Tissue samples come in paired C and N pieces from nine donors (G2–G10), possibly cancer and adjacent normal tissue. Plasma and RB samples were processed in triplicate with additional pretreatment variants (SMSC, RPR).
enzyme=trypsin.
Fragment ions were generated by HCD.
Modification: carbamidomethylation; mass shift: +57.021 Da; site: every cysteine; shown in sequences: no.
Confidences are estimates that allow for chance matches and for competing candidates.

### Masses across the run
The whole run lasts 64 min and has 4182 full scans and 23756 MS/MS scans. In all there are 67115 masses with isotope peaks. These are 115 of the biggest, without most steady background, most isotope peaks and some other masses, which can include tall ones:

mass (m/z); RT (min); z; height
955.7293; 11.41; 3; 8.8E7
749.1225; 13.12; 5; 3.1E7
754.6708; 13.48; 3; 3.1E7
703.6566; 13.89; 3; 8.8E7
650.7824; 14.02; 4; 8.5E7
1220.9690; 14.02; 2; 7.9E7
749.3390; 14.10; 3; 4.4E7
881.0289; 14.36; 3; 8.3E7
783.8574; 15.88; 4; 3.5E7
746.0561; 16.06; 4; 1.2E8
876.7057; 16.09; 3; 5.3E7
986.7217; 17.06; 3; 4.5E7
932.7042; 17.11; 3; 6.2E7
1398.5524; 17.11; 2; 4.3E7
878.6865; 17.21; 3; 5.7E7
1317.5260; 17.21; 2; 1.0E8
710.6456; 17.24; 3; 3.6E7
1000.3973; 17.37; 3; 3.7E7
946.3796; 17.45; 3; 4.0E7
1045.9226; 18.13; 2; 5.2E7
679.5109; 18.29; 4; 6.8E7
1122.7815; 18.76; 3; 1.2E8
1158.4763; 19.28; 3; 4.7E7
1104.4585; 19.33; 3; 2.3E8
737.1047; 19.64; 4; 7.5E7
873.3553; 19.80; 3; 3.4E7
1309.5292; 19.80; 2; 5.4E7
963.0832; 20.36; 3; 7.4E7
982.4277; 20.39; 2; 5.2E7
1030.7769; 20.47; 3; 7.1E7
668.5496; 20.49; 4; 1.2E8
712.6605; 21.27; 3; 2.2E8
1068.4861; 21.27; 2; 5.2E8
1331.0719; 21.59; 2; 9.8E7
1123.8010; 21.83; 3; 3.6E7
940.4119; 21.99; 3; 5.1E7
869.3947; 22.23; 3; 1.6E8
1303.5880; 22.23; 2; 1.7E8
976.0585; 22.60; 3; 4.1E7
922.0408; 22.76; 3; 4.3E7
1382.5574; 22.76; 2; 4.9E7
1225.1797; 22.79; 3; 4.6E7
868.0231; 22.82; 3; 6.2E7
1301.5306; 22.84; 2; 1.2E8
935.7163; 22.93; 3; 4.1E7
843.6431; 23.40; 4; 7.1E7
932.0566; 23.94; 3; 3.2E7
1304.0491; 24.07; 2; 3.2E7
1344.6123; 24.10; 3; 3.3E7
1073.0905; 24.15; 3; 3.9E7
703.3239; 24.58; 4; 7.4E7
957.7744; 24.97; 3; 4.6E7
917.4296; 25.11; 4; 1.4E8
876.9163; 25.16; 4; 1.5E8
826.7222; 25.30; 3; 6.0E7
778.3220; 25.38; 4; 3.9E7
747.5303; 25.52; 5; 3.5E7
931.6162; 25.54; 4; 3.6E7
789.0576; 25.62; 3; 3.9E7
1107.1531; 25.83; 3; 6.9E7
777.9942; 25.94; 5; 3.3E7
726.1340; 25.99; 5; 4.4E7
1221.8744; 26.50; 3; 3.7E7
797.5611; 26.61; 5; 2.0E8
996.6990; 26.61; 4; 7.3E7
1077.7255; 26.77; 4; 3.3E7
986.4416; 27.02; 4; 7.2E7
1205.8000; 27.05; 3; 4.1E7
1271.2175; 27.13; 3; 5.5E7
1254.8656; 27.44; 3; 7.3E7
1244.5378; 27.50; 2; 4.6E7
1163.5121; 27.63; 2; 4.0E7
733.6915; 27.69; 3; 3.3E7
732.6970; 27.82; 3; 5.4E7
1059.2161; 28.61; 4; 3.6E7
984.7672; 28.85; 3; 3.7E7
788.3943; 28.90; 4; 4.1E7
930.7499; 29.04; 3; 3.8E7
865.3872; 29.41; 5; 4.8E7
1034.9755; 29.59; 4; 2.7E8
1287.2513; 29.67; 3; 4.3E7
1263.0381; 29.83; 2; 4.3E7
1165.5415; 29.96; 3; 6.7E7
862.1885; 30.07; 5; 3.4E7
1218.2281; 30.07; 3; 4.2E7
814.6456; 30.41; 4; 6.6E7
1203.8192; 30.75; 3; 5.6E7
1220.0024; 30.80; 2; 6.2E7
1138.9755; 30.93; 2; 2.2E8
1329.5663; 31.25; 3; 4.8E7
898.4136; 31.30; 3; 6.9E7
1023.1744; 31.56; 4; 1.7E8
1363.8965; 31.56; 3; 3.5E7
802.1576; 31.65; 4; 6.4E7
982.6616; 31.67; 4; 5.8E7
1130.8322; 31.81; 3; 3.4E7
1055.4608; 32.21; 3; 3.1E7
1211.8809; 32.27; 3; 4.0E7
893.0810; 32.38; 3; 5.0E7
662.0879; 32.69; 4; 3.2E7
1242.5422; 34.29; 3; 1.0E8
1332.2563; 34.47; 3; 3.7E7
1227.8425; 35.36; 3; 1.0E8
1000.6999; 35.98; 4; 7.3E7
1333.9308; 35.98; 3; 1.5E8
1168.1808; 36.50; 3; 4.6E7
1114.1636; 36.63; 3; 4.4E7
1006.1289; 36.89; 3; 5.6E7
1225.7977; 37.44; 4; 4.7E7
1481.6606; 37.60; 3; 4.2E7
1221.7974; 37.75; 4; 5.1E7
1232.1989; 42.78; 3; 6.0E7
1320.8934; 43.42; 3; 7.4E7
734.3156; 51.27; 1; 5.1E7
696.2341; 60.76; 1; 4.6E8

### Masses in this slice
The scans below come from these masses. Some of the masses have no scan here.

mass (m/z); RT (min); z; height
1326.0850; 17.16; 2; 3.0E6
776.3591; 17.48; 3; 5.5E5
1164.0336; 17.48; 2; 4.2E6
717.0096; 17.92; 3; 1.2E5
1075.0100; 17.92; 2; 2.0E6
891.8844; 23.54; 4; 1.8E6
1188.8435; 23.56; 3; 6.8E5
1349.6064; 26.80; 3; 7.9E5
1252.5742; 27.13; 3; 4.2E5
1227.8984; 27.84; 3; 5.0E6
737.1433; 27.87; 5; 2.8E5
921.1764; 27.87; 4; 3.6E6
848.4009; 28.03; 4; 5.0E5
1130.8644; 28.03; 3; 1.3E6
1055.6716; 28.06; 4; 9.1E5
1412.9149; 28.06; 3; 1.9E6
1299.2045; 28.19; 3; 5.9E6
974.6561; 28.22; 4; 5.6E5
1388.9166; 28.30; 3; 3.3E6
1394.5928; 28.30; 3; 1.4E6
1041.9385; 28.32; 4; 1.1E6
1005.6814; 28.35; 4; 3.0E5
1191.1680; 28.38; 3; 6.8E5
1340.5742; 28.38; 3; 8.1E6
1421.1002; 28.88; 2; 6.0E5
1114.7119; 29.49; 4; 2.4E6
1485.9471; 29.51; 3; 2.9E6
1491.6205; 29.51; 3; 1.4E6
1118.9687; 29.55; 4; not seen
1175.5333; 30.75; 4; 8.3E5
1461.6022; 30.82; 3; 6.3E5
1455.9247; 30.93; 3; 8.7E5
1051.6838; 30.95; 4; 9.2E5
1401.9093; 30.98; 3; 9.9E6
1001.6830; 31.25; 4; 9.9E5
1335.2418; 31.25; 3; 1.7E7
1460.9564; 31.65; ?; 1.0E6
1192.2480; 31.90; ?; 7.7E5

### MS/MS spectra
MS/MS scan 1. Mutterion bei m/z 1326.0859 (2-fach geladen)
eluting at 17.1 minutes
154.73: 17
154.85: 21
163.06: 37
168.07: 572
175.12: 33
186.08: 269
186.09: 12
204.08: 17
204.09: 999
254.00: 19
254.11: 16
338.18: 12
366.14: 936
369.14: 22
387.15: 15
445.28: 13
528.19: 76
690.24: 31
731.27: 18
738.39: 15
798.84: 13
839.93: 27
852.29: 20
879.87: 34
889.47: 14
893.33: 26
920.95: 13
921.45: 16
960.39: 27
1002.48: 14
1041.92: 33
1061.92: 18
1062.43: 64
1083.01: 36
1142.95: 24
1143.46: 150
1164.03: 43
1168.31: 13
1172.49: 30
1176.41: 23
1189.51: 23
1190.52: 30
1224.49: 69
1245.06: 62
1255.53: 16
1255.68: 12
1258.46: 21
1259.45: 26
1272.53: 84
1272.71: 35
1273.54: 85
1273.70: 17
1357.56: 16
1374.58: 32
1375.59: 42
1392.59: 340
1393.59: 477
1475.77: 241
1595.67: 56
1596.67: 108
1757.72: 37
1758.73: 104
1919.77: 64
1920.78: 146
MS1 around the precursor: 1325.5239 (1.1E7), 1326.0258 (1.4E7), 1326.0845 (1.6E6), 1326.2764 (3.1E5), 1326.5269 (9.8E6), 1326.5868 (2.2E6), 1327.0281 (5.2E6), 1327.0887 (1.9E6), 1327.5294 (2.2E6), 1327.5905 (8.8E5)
Best match: no peptide assigned

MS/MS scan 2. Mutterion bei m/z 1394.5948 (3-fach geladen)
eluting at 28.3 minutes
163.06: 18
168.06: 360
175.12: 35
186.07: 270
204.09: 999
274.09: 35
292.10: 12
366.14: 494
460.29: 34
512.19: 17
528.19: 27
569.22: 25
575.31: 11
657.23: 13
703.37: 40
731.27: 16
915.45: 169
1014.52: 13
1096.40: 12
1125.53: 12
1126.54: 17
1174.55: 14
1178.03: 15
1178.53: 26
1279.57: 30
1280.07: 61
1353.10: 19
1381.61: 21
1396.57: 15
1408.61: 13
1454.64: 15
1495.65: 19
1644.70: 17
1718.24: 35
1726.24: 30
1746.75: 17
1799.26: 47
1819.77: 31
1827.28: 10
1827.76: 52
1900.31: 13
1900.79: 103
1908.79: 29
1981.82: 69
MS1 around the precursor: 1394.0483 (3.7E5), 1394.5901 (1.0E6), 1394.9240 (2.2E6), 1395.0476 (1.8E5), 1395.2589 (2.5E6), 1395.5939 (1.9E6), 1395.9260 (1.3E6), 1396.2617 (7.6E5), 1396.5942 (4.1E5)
Best match: GLTFQQNASSM[Oxidation]CVPDQDTAIR plus an N-glycan near 1826 Da; its composition is open, taking the precursor as the M+1 isotope peak (highly likely, 90%)
Ions assigned: 168.06 is HexNAc-2H2O oxonium | 175.12 is y1 | 186.07 is HexNAc-H2O oxonium | 204.09 is HexNAc oxonium | 366.14 is HexHexNAc oxonium | 460.29 is y4 | 528.19 is Hex2HexNAc oxonium | 575.31 is y5 | 703.37 is y6 | 915.45 is y8 | 1014.52 is y9 | 1174.55 is y10 | 1178.03 is Y0²⁺ | 1178.53 is Y0²⁺ 13C | 1279.57 is Y1²⁺ | 1280.07 is Y1²⁺ 13C | 1408.61 is y12 | 1495.65 is y13

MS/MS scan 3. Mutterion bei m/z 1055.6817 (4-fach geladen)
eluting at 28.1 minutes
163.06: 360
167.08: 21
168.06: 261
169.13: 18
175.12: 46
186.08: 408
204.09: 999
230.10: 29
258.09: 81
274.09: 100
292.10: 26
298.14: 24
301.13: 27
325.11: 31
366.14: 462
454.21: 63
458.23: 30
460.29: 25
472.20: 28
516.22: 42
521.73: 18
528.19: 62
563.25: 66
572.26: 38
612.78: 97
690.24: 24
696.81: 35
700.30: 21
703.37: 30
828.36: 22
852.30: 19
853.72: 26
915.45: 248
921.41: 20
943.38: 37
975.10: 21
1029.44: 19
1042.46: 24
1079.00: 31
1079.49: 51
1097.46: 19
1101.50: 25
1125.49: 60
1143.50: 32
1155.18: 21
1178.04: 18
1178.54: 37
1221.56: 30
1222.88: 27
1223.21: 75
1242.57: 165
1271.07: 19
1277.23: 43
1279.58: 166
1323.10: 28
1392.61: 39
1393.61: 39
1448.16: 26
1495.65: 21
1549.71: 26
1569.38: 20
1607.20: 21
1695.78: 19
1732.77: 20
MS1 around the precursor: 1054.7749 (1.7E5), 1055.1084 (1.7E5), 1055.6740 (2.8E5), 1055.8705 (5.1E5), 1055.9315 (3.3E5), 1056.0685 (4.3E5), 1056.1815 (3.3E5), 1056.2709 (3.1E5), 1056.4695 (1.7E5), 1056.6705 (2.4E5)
Best match: GLTFQQNASSM[Oxidation]CVPDQDTAIR carrying about 1865 Da of N-glycan of unsettled composition (highly likely, 90%)
Ions assigned: 168.06 is HexNAc-2H2O oxonium | 175.12 is y1 | 186.08 is HexNAc-H2O oxonium | 204.09 is HexNAc oxonium | 366.14 is HexHexNAc oxonium | 458.23 is y8²⁺ | 460.29 is y4 | 521.73 is y18⁴⁺ | 528.19 is Hex2HexNAc oxonium | 703.37 is y6 | 915.45 is y8 | 975.10 is Y3³⁺ | 1042.46 is y18²⁺ | 1178.04 is Y0²⁺ | 1178.54 is Y0²⁺ 13C | 1279.58 is Y1²⁺ | 1495.65 is y13

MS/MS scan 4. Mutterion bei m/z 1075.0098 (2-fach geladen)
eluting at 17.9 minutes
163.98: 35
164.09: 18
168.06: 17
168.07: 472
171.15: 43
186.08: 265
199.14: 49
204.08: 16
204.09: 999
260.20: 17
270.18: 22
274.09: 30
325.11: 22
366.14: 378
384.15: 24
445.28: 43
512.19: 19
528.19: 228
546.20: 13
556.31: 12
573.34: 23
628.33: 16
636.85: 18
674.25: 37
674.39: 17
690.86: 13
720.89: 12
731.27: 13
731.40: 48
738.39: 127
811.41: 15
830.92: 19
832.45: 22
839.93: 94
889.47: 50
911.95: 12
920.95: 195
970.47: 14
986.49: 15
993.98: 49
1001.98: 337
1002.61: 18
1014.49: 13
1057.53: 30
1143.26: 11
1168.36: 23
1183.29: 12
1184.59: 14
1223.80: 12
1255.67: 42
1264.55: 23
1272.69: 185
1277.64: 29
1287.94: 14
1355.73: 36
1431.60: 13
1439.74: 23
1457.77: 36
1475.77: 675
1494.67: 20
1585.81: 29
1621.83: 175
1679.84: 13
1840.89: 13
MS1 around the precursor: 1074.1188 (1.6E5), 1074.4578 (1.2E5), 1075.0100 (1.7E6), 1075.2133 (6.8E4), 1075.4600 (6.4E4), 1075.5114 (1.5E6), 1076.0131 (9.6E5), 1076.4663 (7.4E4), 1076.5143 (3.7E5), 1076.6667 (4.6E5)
Best match: VVAN[Glycan:HexNAc2Hex2Fuc1]GTGTQGQLK (highly likely, 90%)
Ions assigned: 168.07 is HexNAc-2H2O oxonium | 171.15 is a2 | 186.08 is HexNAc-H2O oxonium | 199.14 is b2 | 204.09 is HexNAc oxonium | 260.20 is y2 | 270.18 is b3 | 366.14 is HexHexNAc oxonium | 445.28 is y4 | 512.19 is HexHexNAcFuc oxonium | 528.19 is Hex2HexNAc oxonium | 556.31 is y5-NH3 | 573.34 is y5 | 636.85 is Y0²⁺ | 674.39 is y6 | 731.40 is y7 | 738.39 is Y1²⁺ | 811.41 is Y1+Fuc²⁺ | 832.45 is y8 | 839.93 is Y2²⁺ | 889.47 is y9 | 920.95 is Y3²⁺ | 986.49 is y10-NH3 | 1001.98 is Y4²⁺ | 1057.53 is y11-NH3 | 1272.69 is Y0 | 1475.77 is Y1 | 1621.83 is Y1+Fuc | 1840.89 is Y3

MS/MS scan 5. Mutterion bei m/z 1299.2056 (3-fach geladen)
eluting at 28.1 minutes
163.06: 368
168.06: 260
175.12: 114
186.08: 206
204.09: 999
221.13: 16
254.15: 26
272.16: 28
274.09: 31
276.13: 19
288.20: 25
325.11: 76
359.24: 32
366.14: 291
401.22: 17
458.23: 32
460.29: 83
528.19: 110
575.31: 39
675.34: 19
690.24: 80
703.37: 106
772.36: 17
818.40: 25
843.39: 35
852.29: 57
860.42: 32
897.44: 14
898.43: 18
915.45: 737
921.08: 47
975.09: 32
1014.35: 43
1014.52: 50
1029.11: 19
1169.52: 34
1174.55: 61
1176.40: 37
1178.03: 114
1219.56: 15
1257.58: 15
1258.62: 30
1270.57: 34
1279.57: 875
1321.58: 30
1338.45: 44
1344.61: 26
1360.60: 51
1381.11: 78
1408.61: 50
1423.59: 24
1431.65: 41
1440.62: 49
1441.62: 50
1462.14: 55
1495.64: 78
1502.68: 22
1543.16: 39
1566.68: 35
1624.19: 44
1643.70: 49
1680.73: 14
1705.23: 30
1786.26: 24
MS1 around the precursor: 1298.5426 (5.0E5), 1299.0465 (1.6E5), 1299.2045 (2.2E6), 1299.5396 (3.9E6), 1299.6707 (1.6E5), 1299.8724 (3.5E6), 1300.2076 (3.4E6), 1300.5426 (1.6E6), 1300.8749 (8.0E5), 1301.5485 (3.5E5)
Best match: GLTFQQN[Glycan:HexNAc2Hex7]ASSM[Oxidation]CVPDQDTAIR (highly likely, 90%)
Ions assigned: 168.06 is HexNAc-2H2O oxonium | 175.12 is y1 | 186.08 is HexNAc-H2O oxonium | 204.09 is HexNAc oxonium | 254.15 is b3-H2O | 272.16 is b3 | 276.13 is int FQ | 288.20 is y2 | 359.24 is y3 | 366.14 is HexHexNAc oxonium | 401.22 is b4-H2O | 458.23 is y8²⁺ | 460.29 is y4 | 528.19 is Hex2HexNAc oxonium | 575.31 is y5 | 675.34 is b6 | 703.37 is y6 | 772.36 is b7-NH3 | 818.40 is y7 | 843.39 is b8-NH3 | 860.42 is b8 | 897.44 is y8-H2O | 898.43 is y8-NH3 | 915.45 is y8 | 921.08 is Y2³⁺ | 975.09 is Y3³⁺ | 1014.52 is y9 | 1029.11 is Y4³⁺ | 1174.55 is y10 | 1178.03 is Y0²⁺ | 1257.58 is y11-CH4SO | 1279.57 is Y1²⁺ | 1321.58 is y11 | 1344.61 is y12-CH4SO | 1381.11 is Y2²⁺ | 1408.61 is y12 | 1423.59 is b13-NH3 | 1431.65 is y13-CH4SO | 1440.62 is b13 | 1441.62 is b13 13C | 1462.14 is Y3²⁺ | 1495.64 is y13 | 1502.68 is y14-CH4SO | 1543.16 is Y4²⁺ | 1566.68 is y14 | 1624.19 is Y5²⁺ | 1680.73 is y15

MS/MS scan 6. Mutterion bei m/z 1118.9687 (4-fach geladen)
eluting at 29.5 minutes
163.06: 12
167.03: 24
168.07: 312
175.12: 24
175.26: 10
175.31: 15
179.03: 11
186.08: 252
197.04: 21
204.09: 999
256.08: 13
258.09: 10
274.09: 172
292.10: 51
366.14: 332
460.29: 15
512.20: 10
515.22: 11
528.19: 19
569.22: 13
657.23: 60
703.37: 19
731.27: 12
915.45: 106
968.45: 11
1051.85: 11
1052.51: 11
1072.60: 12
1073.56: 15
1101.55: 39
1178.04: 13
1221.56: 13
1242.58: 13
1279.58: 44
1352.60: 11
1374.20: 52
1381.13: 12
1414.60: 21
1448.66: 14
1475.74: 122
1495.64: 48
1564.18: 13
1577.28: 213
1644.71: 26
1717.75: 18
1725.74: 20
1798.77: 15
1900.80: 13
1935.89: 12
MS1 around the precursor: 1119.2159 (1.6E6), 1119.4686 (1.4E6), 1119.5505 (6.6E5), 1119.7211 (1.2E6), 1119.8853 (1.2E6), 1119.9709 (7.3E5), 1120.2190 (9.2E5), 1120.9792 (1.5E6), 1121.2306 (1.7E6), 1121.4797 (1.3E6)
Best match: GLTFQQNASSM[Oxidation]CVPDQDTAIR with an N-glycan of about 2118 Da, composition not settled (highly likely, 90%)
Ions assigned: 168.07 is HexNAc-2H2O oxonium | 175.12 is y1 | 186.08 is HexNAc-H2O oxonium | 204.09 is HexNAc oxonium | 366.14 is HexHexNAc oxonium | 460.29 is y4 | 512.20 is HexHexNAcFuc oxonium | 528.19 is Hex2HexNAc oxonium | 703.37 is y6 | 915.45 is y8 | 1178.04 is Y0²⁺ | 1279.58 is Y1²⁺ | 1352.60 is Y1+Fuc²⁺ | 1495.64 is y13

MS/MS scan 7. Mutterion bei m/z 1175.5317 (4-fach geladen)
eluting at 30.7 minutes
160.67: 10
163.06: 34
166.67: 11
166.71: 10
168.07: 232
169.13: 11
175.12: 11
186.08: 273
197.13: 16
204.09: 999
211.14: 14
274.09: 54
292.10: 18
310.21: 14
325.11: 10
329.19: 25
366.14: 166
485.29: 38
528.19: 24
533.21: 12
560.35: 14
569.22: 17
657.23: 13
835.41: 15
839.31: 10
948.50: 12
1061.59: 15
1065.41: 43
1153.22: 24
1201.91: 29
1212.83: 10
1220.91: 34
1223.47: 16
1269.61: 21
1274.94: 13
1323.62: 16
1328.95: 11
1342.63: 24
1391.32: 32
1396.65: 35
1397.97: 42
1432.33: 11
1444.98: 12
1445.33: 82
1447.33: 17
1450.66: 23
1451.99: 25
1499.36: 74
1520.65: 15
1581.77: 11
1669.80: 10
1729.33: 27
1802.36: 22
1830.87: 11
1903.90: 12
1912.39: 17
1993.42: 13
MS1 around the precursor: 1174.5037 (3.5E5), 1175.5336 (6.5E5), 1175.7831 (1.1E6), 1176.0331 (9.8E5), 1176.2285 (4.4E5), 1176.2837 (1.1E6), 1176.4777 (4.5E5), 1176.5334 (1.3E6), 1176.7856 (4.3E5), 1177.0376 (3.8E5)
Best match: VPLLHCDLINPGAQNISNCTYADRPGR plus an N-glycan near 1648 Da; its composition is open (highly likely, 90%)
Ions assigned: 168.07 is HexNAc-2H2O oxonium | 169.13 is a2 | 175.12 is y1 | 186.08 is HexNAc-H2O oxonium | 197.13 is b2 | 204.09 is HexNAc oxonium | 211.14 is int PL | 310.21 is b3 | 329.19 is y3 | 366.14 is HexHexNAc oxonium | 485.29 is y4 | 528.19 is Hex2HexNAc oxonium | 560.35 is b5 | 835.41 is b7 | 948.50 is b8 | 1061.59 is b9 | 1153.22 is Y2³⁺ | 1201.91 is Y2+Fuc³⁺ | 1729.33 is Y2²⁺ | 1802.36 is Y2+Fuc²⁺

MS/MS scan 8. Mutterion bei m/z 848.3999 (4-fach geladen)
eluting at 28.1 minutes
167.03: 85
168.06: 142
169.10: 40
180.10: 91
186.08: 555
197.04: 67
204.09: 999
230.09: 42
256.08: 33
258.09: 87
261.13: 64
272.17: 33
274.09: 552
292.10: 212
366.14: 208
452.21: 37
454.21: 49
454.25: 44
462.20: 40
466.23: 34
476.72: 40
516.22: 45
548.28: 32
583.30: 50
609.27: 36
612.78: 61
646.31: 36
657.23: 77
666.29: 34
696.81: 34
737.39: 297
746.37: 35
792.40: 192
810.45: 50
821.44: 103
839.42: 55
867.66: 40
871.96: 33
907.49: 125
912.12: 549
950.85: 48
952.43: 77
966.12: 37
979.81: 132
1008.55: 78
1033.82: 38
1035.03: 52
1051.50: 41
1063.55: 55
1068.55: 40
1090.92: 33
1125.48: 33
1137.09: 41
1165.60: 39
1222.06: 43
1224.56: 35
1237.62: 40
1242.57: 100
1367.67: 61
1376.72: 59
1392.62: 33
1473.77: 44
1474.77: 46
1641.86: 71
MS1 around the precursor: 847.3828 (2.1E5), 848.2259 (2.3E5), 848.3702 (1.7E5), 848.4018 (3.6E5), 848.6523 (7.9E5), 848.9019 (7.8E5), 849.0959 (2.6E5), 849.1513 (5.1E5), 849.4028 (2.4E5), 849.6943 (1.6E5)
Best match: IM[Oxidation]NSFGPSAATPAPPGVDTPPPSRPEK with O-linked sugar of composition HexNAc1Hex1NeuAc1 (+656.228 Da) (unlocalised) (highly likely, 90%)
Ions assigned: 168.06 is HexNAc-2H2O oxonium | 169.10 is int PA | 186.08 is HexNAc-H2O oxonium | 204.09 is HexNAc oxonium | 261.13 is b2 | 274.09 is NeuAc-H2O oxonium | 292.10 is NeuAc oxonium | 366.14 is HexHexNAc oxonium | 454.25 is y8²⁺ | 462.20 is b4 | 466.23 is int PPGVD | 609.27 is b5 | 657.23 is HexHexNAcNeuAc oxonium | 666.29 is b6 | 737.39 is y14²⁺ | 810.45 is y7 | 821.44 is y16²⁺ | 871.96 is y17²⁺ | 907.49 is y8 | 912.12 is Y0³⁺ | 979.81 is Y1³⁺ | 1008.55 is y9 | 1035.03 is y21²⁺ | 1063.55 is y22²⁺ | 1137.09 is y23²⁺ | 1237.62 is y25²⁺ | 1367.67 is Y0²⁺ | 1376.72 is y13 | 1473.77 is y14 | 1474.77 is y14 13C | 1641.86 is y16

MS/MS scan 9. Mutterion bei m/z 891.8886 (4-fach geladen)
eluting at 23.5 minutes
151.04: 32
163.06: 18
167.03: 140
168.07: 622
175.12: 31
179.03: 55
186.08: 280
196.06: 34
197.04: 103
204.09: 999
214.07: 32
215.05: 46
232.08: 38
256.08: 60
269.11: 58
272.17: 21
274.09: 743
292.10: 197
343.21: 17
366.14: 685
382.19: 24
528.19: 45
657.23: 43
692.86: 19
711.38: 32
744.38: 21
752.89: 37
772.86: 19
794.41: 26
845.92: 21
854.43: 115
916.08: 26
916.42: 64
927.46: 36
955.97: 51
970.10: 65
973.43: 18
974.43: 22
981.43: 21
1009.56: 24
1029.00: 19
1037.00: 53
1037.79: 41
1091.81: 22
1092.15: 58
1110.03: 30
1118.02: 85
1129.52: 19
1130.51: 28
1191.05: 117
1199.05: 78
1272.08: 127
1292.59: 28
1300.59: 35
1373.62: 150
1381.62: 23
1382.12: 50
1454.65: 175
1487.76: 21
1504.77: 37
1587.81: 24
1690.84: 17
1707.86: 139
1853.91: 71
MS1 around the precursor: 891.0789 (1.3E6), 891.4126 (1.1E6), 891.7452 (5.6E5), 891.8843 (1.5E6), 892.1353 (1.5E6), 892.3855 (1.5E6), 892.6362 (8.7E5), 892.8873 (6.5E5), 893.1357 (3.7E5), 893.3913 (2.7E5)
Best match: MHLN[Glycan:HexNAc4Hex5Fuc1NeuAc1]GSNVQVLHR (highly likely, 90%)
Ions assigned: 168.07 is HexNAc-2H2O oxonium | 175.12 is y1 | 186.08 is HexNAc-H2O oxonium | 204.09 is HexNAc oxonium | 269.11 is b2 | 274.09 is NeuAc-H2O oxonium | 292.10 is NeuAc oxonium | 366.14 is HexHexNAc oxonium | 382.19 is b3 | 528.19 is Hex2HexNAc oxonium | 657.23 is HexHexNAcNeuAc oxonium | 752.89 is Y0²⁺ | 854.43 is Y1²⁺ | 927.46 is Y1+Fuc²⁺ | 955.97 is Y2²⁺ | 1009.56 is y9 | 1029.00 is Y2+Fuc²⁺ | 1037.00 is Y3²⁺ | 1118.02 is Y4²⁺ | 1199.05 is Y5²⁺ | 1504.77 is Y0 | 1707.86 is Y1 | 1853.91 is Y1+Fuc

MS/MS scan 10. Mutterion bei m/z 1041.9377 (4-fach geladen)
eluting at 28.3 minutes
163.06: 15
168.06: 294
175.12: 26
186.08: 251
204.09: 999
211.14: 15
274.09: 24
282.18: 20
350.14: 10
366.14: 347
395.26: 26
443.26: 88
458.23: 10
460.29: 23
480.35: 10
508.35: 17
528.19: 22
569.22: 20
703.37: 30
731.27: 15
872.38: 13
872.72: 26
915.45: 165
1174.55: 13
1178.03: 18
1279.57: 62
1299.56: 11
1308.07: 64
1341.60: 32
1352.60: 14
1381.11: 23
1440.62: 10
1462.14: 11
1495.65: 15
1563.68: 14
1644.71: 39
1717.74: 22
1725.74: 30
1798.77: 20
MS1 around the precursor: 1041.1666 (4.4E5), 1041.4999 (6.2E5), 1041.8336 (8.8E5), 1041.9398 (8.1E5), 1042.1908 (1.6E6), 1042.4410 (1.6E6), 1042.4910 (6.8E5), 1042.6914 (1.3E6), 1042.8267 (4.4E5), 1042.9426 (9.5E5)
Best match: GLTFQQN[Glycan:HexNAc5Hex4Fuc1]ASSM[Oxidation]CVPDQDTAIR (highly likely, 90%)
Ions assigned: 168.06 is HexNAc-2H2O oxonium | 175.12 is y1 | 186.08 is HexNAc-H2O oxonium | 204.09 is HexNAc oxonium | 366.14 is HexHexNAc oxonium | 443.26 is y4-NH3 | 458.23 is y8²⁺ | 460.29 is y4 | 528.19 is Hex2HexNAc oxonium | 703.37 is y6 | 915.45 is y8 | 1174.55 is y10 | 1178.03 is Y0²⁺ | 1279.57 is Y1²⁺ | 1352.60 is Y1+Fuc²⁺ | 1381.11 is Y2²⁺ | 1440.62 is b13 | 1462.14 is Y3²⁺ | 1495.65 is y13

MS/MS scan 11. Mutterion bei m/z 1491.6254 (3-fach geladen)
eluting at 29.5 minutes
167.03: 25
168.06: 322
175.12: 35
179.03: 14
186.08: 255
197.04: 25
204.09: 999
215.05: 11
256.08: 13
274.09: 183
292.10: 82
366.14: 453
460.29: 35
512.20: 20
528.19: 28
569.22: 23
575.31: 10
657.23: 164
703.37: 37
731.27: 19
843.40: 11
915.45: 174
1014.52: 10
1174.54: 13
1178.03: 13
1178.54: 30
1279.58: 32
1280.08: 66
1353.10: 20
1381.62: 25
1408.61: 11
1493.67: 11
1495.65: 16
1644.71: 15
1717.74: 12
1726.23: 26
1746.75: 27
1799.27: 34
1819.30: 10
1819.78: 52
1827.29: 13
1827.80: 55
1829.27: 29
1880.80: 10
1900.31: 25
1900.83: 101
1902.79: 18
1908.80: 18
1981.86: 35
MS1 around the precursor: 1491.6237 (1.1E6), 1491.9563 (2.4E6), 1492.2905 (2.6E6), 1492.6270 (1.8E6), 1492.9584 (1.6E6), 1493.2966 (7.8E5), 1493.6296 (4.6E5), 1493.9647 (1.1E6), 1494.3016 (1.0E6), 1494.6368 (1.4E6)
Best match: GLTFQQNASSM[Oxidation]CVPDQDTAIR carrying about 2118 Da of N-glycan of unsettled composition (highly likely, 90%)
Ions assigned: 168.06 is HexNAc-2H2O oxonium | 175.12 is y1 | 186.08 is HexNAc-H2O oxonium | 204.09 is HexNAc oxonium | 366.14 is HexHexNAc oxonium | 460.29 is y4 | 512.20 is HexHexNAcFuc oxonium | 528.19 is Hex2HexNAc oxonium | 575.31 is y5 | 703.37 is y6 | 843.40 is b8-NH3 | 915.45 is y8 | 1014.52 is y9 | 1174.54 is y10 | 1178.03 is Y0²⁺ | 1178.54 is Y0²⁺ 13C | 1279.58 is Y1²⁺ | 1280.08 is Y1²⁺ 13C | 1408.61 is y12 | 1495.65 is y13

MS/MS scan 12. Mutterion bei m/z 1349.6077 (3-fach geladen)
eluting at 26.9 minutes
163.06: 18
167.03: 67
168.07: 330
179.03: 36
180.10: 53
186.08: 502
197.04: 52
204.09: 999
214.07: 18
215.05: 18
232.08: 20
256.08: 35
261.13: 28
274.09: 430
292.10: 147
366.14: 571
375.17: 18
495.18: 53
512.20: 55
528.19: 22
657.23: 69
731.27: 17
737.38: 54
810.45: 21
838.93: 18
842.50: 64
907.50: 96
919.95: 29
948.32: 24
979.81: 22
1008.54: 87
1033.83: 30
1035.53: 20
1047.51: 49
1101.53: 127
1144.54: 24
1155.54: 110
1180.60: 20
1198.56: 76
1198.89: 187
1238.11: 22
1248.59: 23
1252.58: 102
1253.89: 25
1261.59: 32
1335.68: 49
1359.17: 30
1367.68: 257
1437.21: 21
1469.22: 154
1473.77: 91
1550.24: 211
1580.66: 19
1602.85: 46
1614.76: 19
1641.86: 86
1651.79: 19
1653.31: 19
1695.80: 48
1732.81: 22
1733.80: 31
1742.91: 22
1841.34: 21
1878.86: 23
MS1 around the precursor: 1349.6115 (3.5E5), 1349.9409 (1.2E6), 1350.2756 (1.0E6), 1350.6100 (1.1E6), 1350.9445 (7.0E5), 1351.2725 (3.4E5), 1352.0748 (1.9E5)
Best match: unassigned

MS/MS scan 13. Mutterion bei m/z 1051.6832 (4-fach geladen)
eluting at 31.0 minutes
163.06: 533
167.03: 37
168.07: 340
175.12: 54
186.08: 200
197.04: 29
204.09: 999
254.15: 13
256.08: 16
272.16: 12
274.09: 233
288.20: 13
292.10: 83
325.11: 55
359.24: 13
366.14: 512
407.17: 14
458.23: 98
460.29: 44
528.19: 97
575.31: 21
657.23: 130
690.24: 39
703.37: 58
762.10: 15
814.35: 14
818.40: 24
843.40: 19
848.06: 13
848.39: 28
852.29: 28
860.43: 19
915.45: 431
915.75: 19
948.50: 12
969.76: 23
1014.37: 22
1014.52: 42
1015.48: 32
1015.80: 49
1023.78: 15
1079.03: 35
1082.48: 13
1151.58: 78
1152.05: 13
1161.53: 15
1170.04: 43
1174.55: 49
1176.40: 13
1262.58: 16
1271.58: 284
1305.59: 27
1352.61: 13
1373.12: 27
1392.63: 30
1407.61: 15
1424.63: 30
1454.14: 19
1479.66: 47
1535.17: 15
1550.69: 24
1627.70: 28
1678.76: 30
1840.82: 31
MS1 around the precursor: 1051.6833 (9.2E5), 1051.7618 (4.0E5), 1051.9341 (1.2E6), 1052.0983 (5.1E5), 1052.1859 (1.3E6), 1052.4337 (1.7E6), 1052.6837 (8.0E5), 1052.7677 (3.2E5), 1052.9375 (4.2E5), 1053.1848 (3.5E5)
Best match: GLTFQQNASSMCVPDQDTAIR, glycosylated (about 1865 Da of glycan, composition uncertain) (highly likely, 90%)
Ions assigned: 168.07 is HexNAc-2H2O oxonium | 175.12 is y1 | 186.08 is HexNAc-H2O oxonium | 204.09 is HexNAc oxonium | 254.15 is b3-H2O | 272.16 is b3 | 288.20 is y2 | 359.24 is y3 | 366.14 is HexHexNAc oxonium | 458.23 is y8²⁺ | 460.29 is y4 | 528.19 is Hex2HexNAc oxonium | 575.31 is y5 | 703.37 is y6 | 818.40 is y7 | 843.40 is b8-NH3 | 848.06 is Y1³⁺ | 848.39 is Y1³⁺ 13C | 860.43 is b8 | 915.45 is y8 | 915.75 is Y2³⁺ | 969.76 is Y3³⁺ | 1014.52 is y9 | 1023.78 is Y4³⁺ | 1170.04 is Y0²⁺ | 1174.55 is y10 | 1271.58 is Y1²⁺ | 1305.59 is y11 | 1373.12 is Y2²⁺ | 1392.63 is y12 | 1407.61 is b13-NH3 | 1424.63 is b13 | 1454.14 is Y3²⁺ | 1479.66 is y13 | 1535.17 is Y4²⁺ | 1550.69 is y14

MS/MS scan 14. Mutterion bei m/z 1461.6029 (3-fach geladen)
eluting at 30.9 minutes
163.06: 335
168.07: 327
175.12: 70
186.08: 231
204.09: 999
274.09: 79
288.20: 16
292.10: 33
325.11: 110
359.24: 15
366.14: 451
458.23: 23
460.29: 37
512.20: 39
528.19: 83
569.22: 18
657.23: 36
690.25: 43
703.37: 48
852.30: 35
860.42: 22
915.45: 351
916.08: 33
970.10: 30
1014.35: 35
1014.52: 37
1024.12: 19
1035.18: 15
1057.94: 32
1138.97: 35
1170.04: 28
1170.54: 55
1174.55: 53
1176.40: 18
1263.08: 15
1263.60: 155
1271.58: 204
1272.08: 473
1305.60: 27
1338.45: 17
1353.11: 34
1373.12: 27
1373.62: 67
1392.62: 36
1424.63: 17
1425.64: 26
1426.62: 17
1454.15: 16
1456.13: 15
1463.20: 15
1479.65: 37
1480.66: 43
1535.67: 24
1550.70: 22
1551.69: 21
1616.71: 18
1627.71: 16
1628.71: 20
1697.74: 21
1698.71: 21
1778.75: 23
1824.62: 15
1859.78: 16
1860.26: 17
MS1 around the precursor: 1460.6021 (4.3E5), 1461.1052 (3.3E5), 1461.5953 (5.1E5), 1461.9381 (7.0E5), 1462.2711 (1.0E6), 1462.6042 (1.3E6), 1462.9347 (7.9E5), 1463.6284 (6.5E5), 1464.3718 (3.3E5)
Best match: GLTFQQNASSMCVPDQDTAIR, glycosylated (about 2044 Da of glycan, composition uncertain) (highly likely, 90%)
Ions assigned: 168.07 is HexNAc-2H2O oxonium | 175.12 is y1 | 186.08 is HexNAc-H2O oxonium | 204.09 is HexNAc oxonium | 274.09 is NeuAc-H2O oxonium | 288.20 is y2 | 292.10 is NeuAc oxonium | 359.24 is y3 | 366.14 is HexHexNAc oxonium | 458.23 is y8²⁺ | 460.29 is y4 | 512.20 is HexHexNAcFuc oxonium | 528.19 is Hex2HexNAc oxonium | 657.23 is HexHexNAcNeuAc oxonium | 703.37 is y6 | 860.42 is b8 | 915.45 is y8 | 1014.52 is y9 | 1170.04 is Y0²⁺ | 1170.54 is Y0²⁺ 13C | 1174.55 is y10 | 1271.58 is Y1²⁺ | 1272.08 is Y1²⁺ 13C | 1305.60 is y11 | 1373.12 is Y2²⁺ | 1373.62 is Y2²⁺ 13C | 1392.62 is y12 | 1424.63 is b13 | 1425.64 is b13 13C | 1454.15 is Y3²⁺ | 1479.65 is y13 | 1480.66 is y13 13C | 1550.70 is y14

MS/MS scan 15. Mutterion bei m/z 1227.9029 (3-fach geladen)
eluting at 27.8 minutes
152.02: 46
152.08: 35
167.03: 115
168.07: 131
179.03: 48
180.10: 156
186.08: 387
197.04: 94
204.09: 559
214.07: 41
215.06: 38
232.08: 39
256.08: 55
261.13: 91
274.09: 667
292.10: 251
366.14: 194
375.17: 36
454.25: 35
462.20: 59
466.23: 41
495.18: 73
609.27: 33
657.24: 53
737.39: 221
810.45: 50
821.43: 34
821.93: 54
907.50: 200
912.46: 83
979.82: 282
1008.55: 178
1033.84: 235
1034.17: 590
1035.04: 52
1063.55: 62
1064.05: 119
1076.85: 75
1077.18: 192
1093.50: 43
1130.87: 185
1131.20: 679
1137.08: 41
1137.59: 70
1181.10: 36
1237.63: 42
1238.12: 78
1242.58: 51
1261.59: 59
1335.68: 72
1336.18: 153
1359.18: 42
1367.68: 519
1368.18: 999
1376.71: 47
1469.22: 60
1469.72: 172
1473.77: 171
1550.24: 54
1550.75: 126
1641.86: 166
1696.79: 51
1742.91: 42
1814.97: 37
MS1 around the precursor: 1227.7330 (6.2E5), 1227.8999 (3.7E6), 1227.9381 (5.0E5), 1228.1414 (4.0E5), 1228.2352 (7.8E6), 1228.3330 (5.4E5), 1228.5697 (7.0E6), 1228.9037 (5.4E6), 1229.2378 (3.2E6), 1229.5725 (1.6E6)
Best match: IM[Oxidation]NSFGPSAATPAPPGVDTPPPSRPEK plus O-linked sugar of composition HexNAc1Hex1NeuAc2 (+947.323 Da), site not determined (highly likely, 90%)
Ions assigned: 168.07 is HexNAc-2H2O oxonium | 186.08 is HexNAc-H2O oxonium | 204.09 is HexNAc oxonium | 261.13 is b2 | 274.09 is NeuAc-H2O oxonium | 292.10 is NeuAc oxonium | 366.14 is HexHexNAc oxonium | 375.17 is b3 | 454.25 is y8²⁺ | 462.20 is b4 | 466.23 is int PPGVD | 609.27 is b5 | 657.24 is HexHexNAcNeuAc oxonium | 737.39 is y14²⁺ | 810.45 is y7 | 821.43 is y16²⁺ | 821.93 is y16²⁺ 13C | 907.50 is y8 | 979.82 is Y1³⁺ | 1008.55 is y9 | 1035.04 is y21²⁺ | 1063.55 is y22²⁺ | 1064.05 is y22²⁺ 13C | 1093.50 is b11 | 1137.08 is y23²⁺ | 1137.59 is y23²⁺ 13C | 1237.63 is y25²⁺ | 1238.12 is y25²⁺ 13C | 1261.59 is b13 | 1367.68 is Y0²⁺ | 1368.18 is Y0²⁺ 13C | 1376.71 is y13 | 1469.22 is Y1²⁺ | 1469.72 is Y1²⁺ 13C | 1473.77 is y14 | 1641.86 is y16 | 1742.91 is y17

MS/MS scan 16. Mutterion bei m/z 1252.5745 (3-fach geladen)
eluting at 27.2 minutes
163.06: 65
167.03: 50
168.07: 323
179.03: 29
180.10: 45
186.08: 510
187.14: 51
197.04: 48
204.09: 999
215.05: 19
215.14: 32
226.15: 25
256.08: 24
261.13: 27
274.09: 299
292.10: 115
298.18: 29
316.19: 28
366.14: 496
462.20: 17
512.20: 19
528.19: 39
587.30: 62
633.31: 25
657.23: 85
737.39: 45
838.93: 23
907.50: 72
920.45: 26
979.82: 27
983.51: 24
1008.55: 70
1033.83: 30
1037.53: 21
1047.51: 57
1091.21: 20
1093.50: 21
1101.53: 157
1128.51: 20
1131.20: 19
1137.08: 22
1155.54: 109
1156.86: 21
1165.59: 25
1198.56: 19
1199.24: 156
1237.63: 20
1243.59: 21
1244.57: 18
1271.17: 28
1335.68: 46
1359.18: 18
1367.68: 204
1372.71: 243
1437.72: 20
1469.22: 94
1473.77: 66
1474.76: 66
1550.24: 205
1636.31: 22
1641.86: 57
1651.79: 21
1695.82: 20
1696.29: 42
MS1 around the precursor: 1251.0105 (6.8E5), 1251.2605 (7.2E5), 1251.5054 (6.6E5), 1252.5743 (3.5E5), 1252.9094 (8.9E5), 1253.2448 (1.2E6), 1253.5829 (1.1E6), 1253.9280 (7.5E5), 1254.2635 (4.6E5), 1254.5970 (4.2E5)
Best match: no confident match

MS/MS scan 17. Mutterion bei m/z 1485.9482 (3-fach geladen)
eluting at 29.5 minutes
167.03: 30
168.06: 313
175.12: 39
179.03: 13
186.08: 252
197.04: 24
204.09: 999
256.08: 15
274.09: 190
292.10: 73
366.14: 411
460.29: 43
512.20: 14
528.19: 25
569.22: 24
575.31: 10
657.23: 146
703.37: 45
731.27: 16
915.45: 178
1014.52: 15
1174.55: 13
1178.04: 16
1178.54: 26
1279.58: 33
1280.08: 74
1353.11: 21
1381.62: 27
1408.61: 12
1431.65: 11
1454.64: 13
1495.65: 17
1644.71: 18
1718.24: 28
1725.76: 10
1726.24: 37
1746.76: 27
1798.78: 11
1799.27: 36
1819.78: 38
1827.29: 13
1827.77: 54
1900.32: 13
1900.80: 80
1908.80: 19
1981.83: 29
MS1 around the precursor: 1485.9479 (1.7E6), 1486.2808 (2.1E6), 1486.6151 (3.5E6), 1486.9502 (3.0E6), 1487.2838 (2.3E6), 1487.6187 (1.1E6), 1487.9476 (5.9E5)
Best match: GLTFQQN[Glycan:HexNAc5Hex4Fuc1NeuAc1]ASSM[Oxidation]CVPDQDTAIR (highly likely, 90%)
Ions assigned: 168.06 is HexNAc-2H2O oxonium | 175.12 is y1 | 186.08 is HexNAc-H2O oxonium | 204.09 is HexNAc oxonium | 274.09 is NeuAc-H2O oxonium | 292.10 is NeuAc oxonium | 366.14 is HexHexNAc oxonium | 460.29 is y4 | 512.20 is HexHexNAcFuc oxonium | 528.19 is Hex2HexNAc oxonium | 575.31 is y5 | 657.23 is HexHexNAcNeuAc oxonium | 703.37 is y6 | 915.45 is y8 | 1014.52 is y9 | 1174.55 is y10 | 1178.04 is Y0²⁺ | 1178.54 is Y0²⁺ 13C | 1279.58 is Y1²⁺ | 1280.08 is Y1²⁺ 13C | 1408.61 is y12 | 1431.65 is y13-CH4SO | 1495.65 is y13

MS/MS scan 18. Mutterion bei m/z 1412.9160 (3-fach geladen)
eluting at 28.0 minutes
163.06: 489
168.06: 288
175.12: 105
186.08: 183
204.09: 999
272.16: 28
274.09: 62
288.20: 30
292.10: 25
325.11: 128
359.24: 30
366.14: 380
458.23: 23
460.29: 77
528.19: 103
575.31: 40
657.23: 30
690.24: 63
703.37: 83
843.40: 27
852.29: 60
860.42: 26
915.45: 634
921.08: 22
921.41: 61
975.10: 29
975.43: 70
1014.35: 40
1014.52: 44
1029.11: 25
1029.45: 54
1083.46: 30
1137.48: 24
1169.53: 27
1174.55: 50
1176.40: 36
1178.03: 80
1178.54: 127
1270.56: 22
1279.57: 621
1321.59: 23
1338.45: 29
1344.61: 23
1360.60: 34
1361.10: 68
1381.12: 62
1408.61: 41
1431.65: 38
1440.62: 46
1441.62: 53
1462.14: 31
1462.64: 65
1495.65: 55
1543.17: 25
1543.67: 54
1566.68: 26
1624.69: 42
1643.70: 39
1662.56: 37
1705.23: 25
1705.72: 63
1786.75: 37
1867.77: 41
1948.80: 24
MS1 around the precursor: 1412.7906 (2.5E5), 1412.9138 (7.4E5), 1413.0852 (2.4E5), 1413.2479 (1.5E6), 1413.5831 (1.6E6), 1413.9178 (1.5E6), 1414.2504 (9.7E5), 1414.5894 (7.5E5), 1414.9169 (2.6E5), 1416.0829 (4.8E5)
Best match: GLTFQQNASSM[Oxidation]CVPDQDTAIR, glycosylated (about 1882 Da of glycan, composition uncertain) (highly likely, 90%)
Ions assigned: 168.06 is HexNAc-2H2O oxonium | 175.12 is y1 | 186.08 is HexNAc-H2O oxonium | 204.09 is HexNAc oxonium | 272.16 is b3 | 274.09 is NeuAc-H2O oxonium | 288.20 is y2 | 292.10 is NeuAc oxonium | 359.24 is y3 | 366.14 is HexHexNAc oxonium | 458.23 is y8²⁺ | 460.29 is y4 | 528.19 is Hex2HexNAc oxonium | 575.31 is y5 | 657.23 is HexHexNAcNeuAc oxonium | 703.37 is y6 | 843.40 is b8-NH3 | 860.42 is b8 | 915.45 is y8 | 921.08 is Y2³⁺ | 921.41 is Y2³⁺ 13C | 975.10 is Y3³⁺ | 975.43 is Y3³⁺ 13C | 1014.52 is y9 | 1029.11 is Y4³⁺ | 1029.45 is Y4³⁺ 13C | 1174.55 is y10 | 1178.03 is Y0²⁺ | 1178.54 is Y0²⁺ 13C | 1279.57 is Y1²⁺ | 1321.59 is y11 | 1344.61 is y12-CH4SO | 1381.12 is Y2²⁺ | 1408.61 is y12 | 1431.65 is y13-CH4SO | 1440.62 is b13 | 1441.62 is b13 13C | 1462.14 is Y3²⁺ | 1462.64 is Y3²⁺ 13C | 1495.65 is y13 | 1543.17 is Y4²⁺ | 1543.67 is Y4²⁺ 13C | 1566.68 is y14

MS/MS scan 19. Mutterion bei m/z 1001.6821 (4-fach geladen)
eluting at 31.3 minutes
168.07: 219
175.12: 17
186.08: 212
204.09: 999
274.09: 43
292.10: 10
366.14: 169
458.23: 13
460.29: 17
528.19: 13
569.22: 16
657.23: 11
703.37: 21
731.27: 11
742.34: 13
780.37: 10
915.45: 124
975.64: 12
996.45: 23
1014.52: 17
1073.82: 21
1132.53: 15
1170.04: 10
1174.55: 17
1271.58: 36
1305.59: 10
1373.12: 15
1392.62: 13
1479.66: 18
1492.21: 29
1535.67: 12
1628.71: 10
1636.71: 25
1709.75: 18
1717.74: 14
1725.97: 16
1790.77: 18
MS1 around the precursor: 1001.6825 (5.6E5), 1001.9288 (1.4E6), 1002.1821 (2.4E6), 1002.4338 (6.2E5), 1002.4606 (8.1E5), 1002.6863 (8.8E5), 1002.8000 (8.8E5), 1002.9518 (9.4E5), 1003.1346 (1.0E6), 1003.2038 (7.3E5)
Best match: GLTFQQNASSMCVPDQDTAIR plus an N-glycan near 1664 Da; its composition is open, taking the precursor as the M+1 isotope peak (highly likely, 90%)
Ions assigned: 168.07 is HexNAc-2H2O oxonium | 175.12 is y1 | 186.08 is HexNAc-H2O oxonium | 204.09 is HexNAc oxonium | 366.14 is HexHexNAc oxonium | 458.23 is y8²⁺ | 460.29 is y4 | 528.19 is Hex2HexNAc oxonium | 703.37 is y6 | 915.45 is y8 | 1014.52 is y9 | 1132.53 is y20-H2O²⁺ | 1170.04 is Y0²⁺ | 1174.55 is y10 | 1271.58 is Y1²⁺ | 1305.59 is y11 | 1373.12 is Y2²⁺ | 1392.62 is y12 | 1479.66 is y13 | 1636.71 is b15

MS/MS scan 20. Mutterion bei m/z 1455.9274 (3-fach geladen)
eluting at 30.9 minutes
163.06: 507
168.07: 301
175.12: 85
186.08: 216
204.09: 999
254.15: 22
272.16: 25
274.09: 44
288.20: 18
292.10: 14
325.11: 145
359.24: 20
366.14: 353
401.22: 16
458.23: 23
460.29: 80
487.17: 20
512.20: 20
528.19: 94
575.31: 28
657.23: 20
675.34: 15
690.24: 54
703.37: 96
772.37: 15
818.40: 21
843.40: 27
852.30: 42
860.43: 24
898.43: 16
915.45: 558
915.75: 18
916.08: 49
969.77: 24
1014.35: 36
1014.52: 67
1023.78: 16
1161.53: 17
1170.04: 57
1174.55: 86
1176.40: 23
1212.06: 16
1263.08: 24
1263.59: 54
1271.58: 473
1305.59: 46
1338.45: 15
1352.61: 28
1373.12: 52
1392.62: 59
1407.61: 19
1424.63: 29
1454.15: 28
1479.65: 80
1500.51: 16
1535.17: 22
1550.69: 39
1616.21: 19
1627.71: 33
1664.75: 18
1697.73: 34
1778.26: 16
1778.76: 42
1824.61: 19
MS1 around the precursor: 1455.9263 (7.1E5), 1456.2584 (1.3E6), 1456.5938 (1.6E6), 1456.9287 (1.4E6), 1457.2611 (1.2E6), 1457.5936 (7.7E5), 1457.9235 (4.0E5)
Best match: GLTFQQNASSMCVPDQDTAIR plus an N-glycan near 2027 Da; its composition is open (highly likely, 90%)
Ions assigned: 168.07 is HexNAc-2H2O oxonium | 175.12 is y1 | 186.08 is HexNAc-H2O oxonium | 204.09 is HexNAc oxonium | 254.15 is b3-H2O | 272.16 is b3 | 288.20 is y2 | 359.24 is y3 | 366.14 is HexHexNAc oxonium | 401.22 is b4-H2O | 458.23 is y8²⁺ | 460.29 is y4 | 528.19 is Hex2HexNAc oxonium | 575.31 is y5 | 675.34 is b6 | 703.37 is y6 | 772.37 is b7-NH3 | 818.40 is y7 | 843.40 is b8-NH3 | 860.43 is b8 | 898.43 is y8-NH3 | 915.45 is y8 | 915.75 is Y2³⁺ | 916.08 is Y2³⁺ 13C | 969.77 is Y3³⁺ | 1014.52 is y9 | 1023.78 is Y4³⁺ | 1170.04 is Y0²⁺ | 1174.55 is y10 | 1271.58 is Y1²⁺ | 1305.59 is y11 | 1373.12 is Y2²⁺ | 1392.62 is y12 | 1407.61 is b13-NH3 | 1424.63 is b13 | 1454.15 is Y3²⁺ | 1479.65 is y13 | 1535.17 is Y4²⁺ | 1550.69 is y14 | 1616.21 is Y5²⁺

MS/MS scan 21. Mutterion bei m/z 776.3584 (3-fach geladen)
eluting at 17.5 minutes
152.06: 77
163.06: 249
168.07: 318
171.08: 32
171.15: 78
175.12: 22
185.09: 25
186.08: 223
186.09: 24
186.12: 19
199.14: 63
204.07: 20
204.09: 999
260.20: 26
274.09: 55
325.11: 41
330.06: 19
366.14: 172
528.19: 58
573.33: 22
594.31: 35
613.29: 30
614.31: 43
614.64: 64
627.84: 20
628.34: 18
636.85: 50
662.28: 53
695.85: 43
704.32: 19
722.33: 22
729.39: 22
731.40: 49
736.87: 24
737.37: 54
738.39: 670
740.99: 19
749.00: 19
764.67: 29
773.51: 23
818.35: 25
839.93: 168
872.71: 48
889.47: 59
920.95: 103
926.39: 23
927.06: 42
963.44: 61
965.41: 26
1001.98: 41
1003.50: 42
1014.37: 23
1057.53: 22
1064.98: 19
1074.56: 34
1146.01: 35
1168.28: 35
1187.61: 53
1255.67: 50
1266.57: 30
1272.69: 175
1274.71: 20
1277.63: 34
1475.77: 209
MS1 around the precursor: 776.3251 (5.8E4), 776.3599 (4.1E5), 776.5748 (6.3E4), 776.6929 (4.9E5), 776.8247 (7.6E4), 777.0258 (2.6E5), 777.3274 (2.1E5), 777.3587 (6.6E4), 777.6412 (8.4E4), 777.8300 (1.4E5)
Best match: VVANGTGTQGQLK carrying about 1054 Da of N-glycan of unsettled composition (highly likely, 90%)
Ions assigned: 168.07 is HexNAc-2H2O oxonium | 171.15 is a2 | 186.08 is HexNAc-H2O oxonium | 186.09 is int AN | 199.14 is b2 | 204.09 is HexNAc oxonium | 260.20 is y2 | 366.14 is HexHexNAc oxonium | 528.19 is Hex2HexNAc oxonium | 573.33 is y5 | 614.31 is Y3³⁺ | 614.64 is Y3³⁺ 13C | 636.85 is Y0²⁺ | 722.33 is Y5³⁺ | 731.40 is y7 | 738.39 is Y1²⁺ | 839.93 is Y2²⁺ | 889.47 is y9 | 920.95 is Y3²⁺ | 1001.98 is Y4²⁺ | 1003.50 is y10 | 1057.53 is y11-NH3 | 1074.56 is y11 | 1272.69 is Y0 | 1475.77 is Y1

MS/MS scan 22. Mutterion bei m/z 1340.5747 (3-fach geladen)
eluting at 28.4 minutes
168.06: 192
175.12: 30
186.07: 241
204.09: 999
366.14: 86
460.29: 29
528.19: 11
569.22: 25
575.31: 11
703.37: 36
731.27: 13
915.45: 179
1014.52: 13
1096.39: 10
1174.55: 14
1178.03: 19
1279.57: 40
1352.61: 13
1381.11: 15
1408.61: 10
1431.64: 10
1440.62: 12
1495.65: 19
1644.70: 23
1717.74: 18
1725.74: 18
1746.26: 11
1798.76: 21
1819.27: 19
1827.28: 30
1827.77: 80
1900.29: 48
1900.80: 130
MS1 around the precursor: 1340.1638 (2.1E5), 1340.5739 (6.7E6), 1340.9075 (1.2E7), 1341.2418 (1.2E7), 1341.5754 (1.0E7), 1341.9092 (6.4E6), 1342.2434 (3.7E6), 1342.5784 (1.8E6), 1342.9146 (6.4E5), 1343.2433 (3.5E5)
Best match: GLTFQQNASSM[Oxidation]CVPDQDTAIR plus an N-glycan near 1664 Da; its composition is open, taking the precursor as the M+1 isotope peak (highly likely, 90%)
Ions assigned: 168.06 is HexNAc-2H2O oxonium | 175.12 is y1 | 186.07 is HexNAc-H2O oxonium | 204.09 is HexNAc oxonium | 366.14 is HexHexNAc oxonium | 460.29 is y4 | 528.19 is Hex2HexNAc oxonium | 575.31 is y5 | 703.37 is y6 | 915.45 is y8 | 1014.52 is y9 | 1174.55 is y10 | 1178.03 is Y0²⁺ | 1279.57 is Y1²⁺ | 1381.11 is Y2²⁺ | 1408.61 is y12 | 1431.64 is y13-CH4SO | 1440.62 is b13 | 1495.65 is y13

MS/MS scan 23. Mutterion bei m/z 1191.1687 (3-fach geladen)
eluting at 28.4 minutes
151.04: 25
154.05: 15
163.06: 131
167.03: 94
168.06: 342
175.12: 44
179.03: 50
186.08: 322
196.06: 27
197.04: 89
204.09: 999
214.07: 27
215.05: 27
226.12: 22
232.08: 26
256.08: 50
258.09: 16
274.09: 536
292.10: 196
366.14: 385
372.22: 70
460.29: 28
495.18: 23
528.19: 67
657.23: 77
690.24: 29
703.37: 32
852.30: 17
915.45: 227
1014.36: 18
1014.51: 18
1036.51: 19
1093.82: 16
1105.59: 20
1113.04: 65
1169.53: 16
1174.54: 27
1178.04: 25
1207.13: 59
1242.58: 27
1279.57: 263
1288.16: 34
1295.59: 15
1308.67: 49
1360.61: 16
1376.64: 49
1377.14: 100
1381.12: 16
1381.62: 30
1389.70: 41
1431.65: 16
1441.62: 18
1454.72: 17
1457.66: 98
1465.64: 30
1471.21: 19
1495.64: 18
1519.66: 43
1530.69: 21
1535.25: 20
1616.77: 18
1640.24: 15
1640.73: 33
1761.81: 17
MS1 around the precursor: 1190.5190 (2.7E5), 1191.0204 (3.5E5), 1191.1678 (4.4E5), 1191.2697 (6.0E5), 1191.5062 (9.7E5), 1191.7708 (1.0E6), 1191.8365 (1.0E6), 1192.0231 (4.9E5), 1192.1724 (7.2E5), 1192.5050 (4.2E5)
Best match: GLTFQQNASSM[Oxidation]CVPDQDTAIR carrying about 1216 Da of N-glycan of unsettled composition (highly likely, 90%)
Ions assigned: 168.06 is HexNAc-2H2O oxonium | 175.12 is y1 | 186.08 is HexNAc-H2O oxonium | 204.09 is HexNAc oxonium | 366.14 is HexHexNAc oxonium | 460.29 is y4 | 528.19 is Hex2HexNAc oxonium | 703.37 is y6 | 915.45 is y8 | 1014.51 is y9 | 1174.54 is y10 | 1178.04 is Y0²⁺ | 1279.57 is Y1²⁺ | 1381.12 is Y2²⁺ | 1381.62 is Y2²⁺ 13C | 1431.65 is y13-CH4SO | 1495.64 is y13 | 1519.66 is b14-H2O

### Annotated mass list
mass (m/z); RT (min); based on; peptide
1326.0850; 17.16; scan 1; unknown
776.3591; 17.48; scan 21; VVANGTGTQGQLK with an N-glycan of about 1054 Da, composition not settled
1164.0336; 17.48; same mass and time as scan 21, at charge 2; VVANGTGTQGQLK carrying about 1054 Da of N-glycan of unsettled composition
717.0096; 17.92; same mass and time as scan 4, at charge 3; VVAN[Glycan:HexNAc2Hex2Fuc1]GTGTQGQLK
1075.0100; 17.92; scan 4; VVAN[Glycan:HexNAc2Hex2Fuc1]GTGTQGQLK
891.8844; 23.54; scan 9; MHLN[Glycan:HexNAc4Hex5Fuc1NeuAc1]GSNVQVLHR
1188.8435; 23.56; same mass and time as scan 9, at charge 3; MHLN[Glycan:HexNAc4Hex5Fuc1NeuAc1]GSNVQVLHR
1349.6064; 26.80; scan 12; unknown
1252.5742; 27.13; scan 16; unknown
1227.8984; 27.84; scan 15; IM[Oxidation]NSFGPSAATPAPPGVDTPPPSRPEK with O-linked sugar of composition HexNAc1Hex1NeuAc2 (+947.323 Da); the site is not settled
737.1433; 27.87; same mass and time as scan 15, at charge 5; IM[Oxidation]NSFGPSAATPAPPGVDTPPPSRPEK + O-linked sugar of composition HexNAc1Hex1NeuAc2 (+947.323 Da) (site open)
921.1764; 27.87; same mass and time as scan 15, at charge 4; IM[Oxidation]NSFGPSAATPAPPGVDTPPPSRPEK + O-linked sugar of composition HexNAc1Hex1NeuAc2 (+947.323 Da) (site open)
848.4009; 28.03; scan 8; IM[Oxidation]NSFGPSAATPAPPGVDTPPPSRPEK plus O-linked sugar of composition HexNAc1Hex1NeuAc1 (+656.228 Da), site not determined
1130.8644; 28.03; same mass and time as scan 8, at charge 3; IM[Oxidation]NSFGPSAATPAPPGVDTPPPSRPEK and O-linked sugar of composition HexNAc1Hex1NeuAc1 (+656.228 Da), position not fixed by the fragments
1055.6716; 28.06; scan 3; GLTFQQNASSM[Oxidation]CVPDQDTAIR with an N-glycan of about 1865 Da, composition not settled
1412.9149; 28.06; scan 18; GLTFQQNASSM[Oxidation]CVPDQDTAIR carrying about 1882 Da of N-glycan of unsettled composition
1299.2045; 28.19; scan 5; GLTFQQN[Glycan:HexNAc2Hex7]ASSM[Oxidation]CVPDQDTAIR
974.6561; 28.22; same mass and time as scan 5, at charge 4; GLTFQQN[Glycan:HexNAc2Hex7]ASSM[Oxidation]CVPDQDTAIR
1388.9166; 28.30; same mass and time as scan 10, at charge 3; GLTFQQN[Glycan:HexNAc5Hex4Fuc1]ASSM[Oxidation]CVPDQDTAIR
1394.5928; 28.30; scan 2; GLTFQQNASSM[Oxidation]CVPDQDTAIR, glycosylated (about 1826 Da of glycan, composition uncertain), taking the precursor as the M+1 isotope peak
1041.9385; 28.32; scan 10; GLTFQQN[Glycan:HexNAc5Hex4Fuc1]ASSM[Oxidation]CVPDQDTAIR
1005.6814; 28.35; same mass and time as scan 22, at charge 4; GLTFQQNASSM[Oxidation]CVPDQDTAIR with an N-glycan of about 1664 Da, composition not settled, taking the precursor as the M+1 isotope peak
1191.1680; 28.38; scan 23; GLTFQQNASSM[Oxidation]CVPDQDTAIR plus an N-glycan near 1216 Da; its composition is open
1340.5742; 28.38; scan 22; GLTFQQNASSM[Oxidation]CVPDQDTAIR, glycosylated (about 1664 Da of glycan, composition uncertain), taking the precursor as the M+1 isotope peak
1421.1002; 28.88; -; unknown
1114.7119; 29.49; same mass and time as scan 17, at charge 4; GLTFQQN[Glycan:HexNAc5Hex4Fuc1NeuAc1]ASSM[Oxidation]CVPDQDTAIR
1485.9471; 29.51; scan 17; GLTFQQN[Glycan:HexNAc5Hex4Fuc1NeuAc1]ASSM[Oxidation]CVPDQDTAIR
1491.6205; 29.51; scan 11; GLTFQQNASSM[Oxidation]CVPDQDTAIR with an N-glycan of about 2118 Da, composition not settled
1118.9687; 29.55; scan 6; GLTFQQNASSM[Oxidation]CVPDQDTAIR carrying about 2118 Da of N-glycan of unsettled composition
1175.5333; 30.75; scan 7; VPLLHCDLINPGAQNISNCTYADRPGR with an N-glycan of about 1648 Da, composition not settled
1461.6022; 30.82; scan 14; GLTFQQNASSMCVPDQDTAIR carrying about 2044 Da of N-glycan of unsettled composition
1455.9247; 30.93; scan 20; GLTFQQNASSMCVPDQDTAIR plus an N-glycan near 2027 Da; its composition is open
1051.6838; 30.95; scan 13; GLTFQQNASSMCVPDQDTAIR plus an N-glycan near 1865 Da; its composition is open
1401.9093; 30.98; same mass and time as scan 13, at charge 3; GLTFQQNASSMCVPDQDTAIR carrying about 1865 Da of N-glycan of unsettled composition
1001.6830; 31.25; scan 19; GLTFQQNASSMCVPDQDTAIR, glycosylated (about 1664 Da of glycan, composition uncertain), taking the precursor as the M+1 isotope peak
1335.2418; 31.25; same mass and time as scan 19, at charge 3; GLTFQQNASSMCVPDQDTAIR plus an N-glycan near 1664 Da; its composition is open, taking the precursor as the M+1 isotope peak
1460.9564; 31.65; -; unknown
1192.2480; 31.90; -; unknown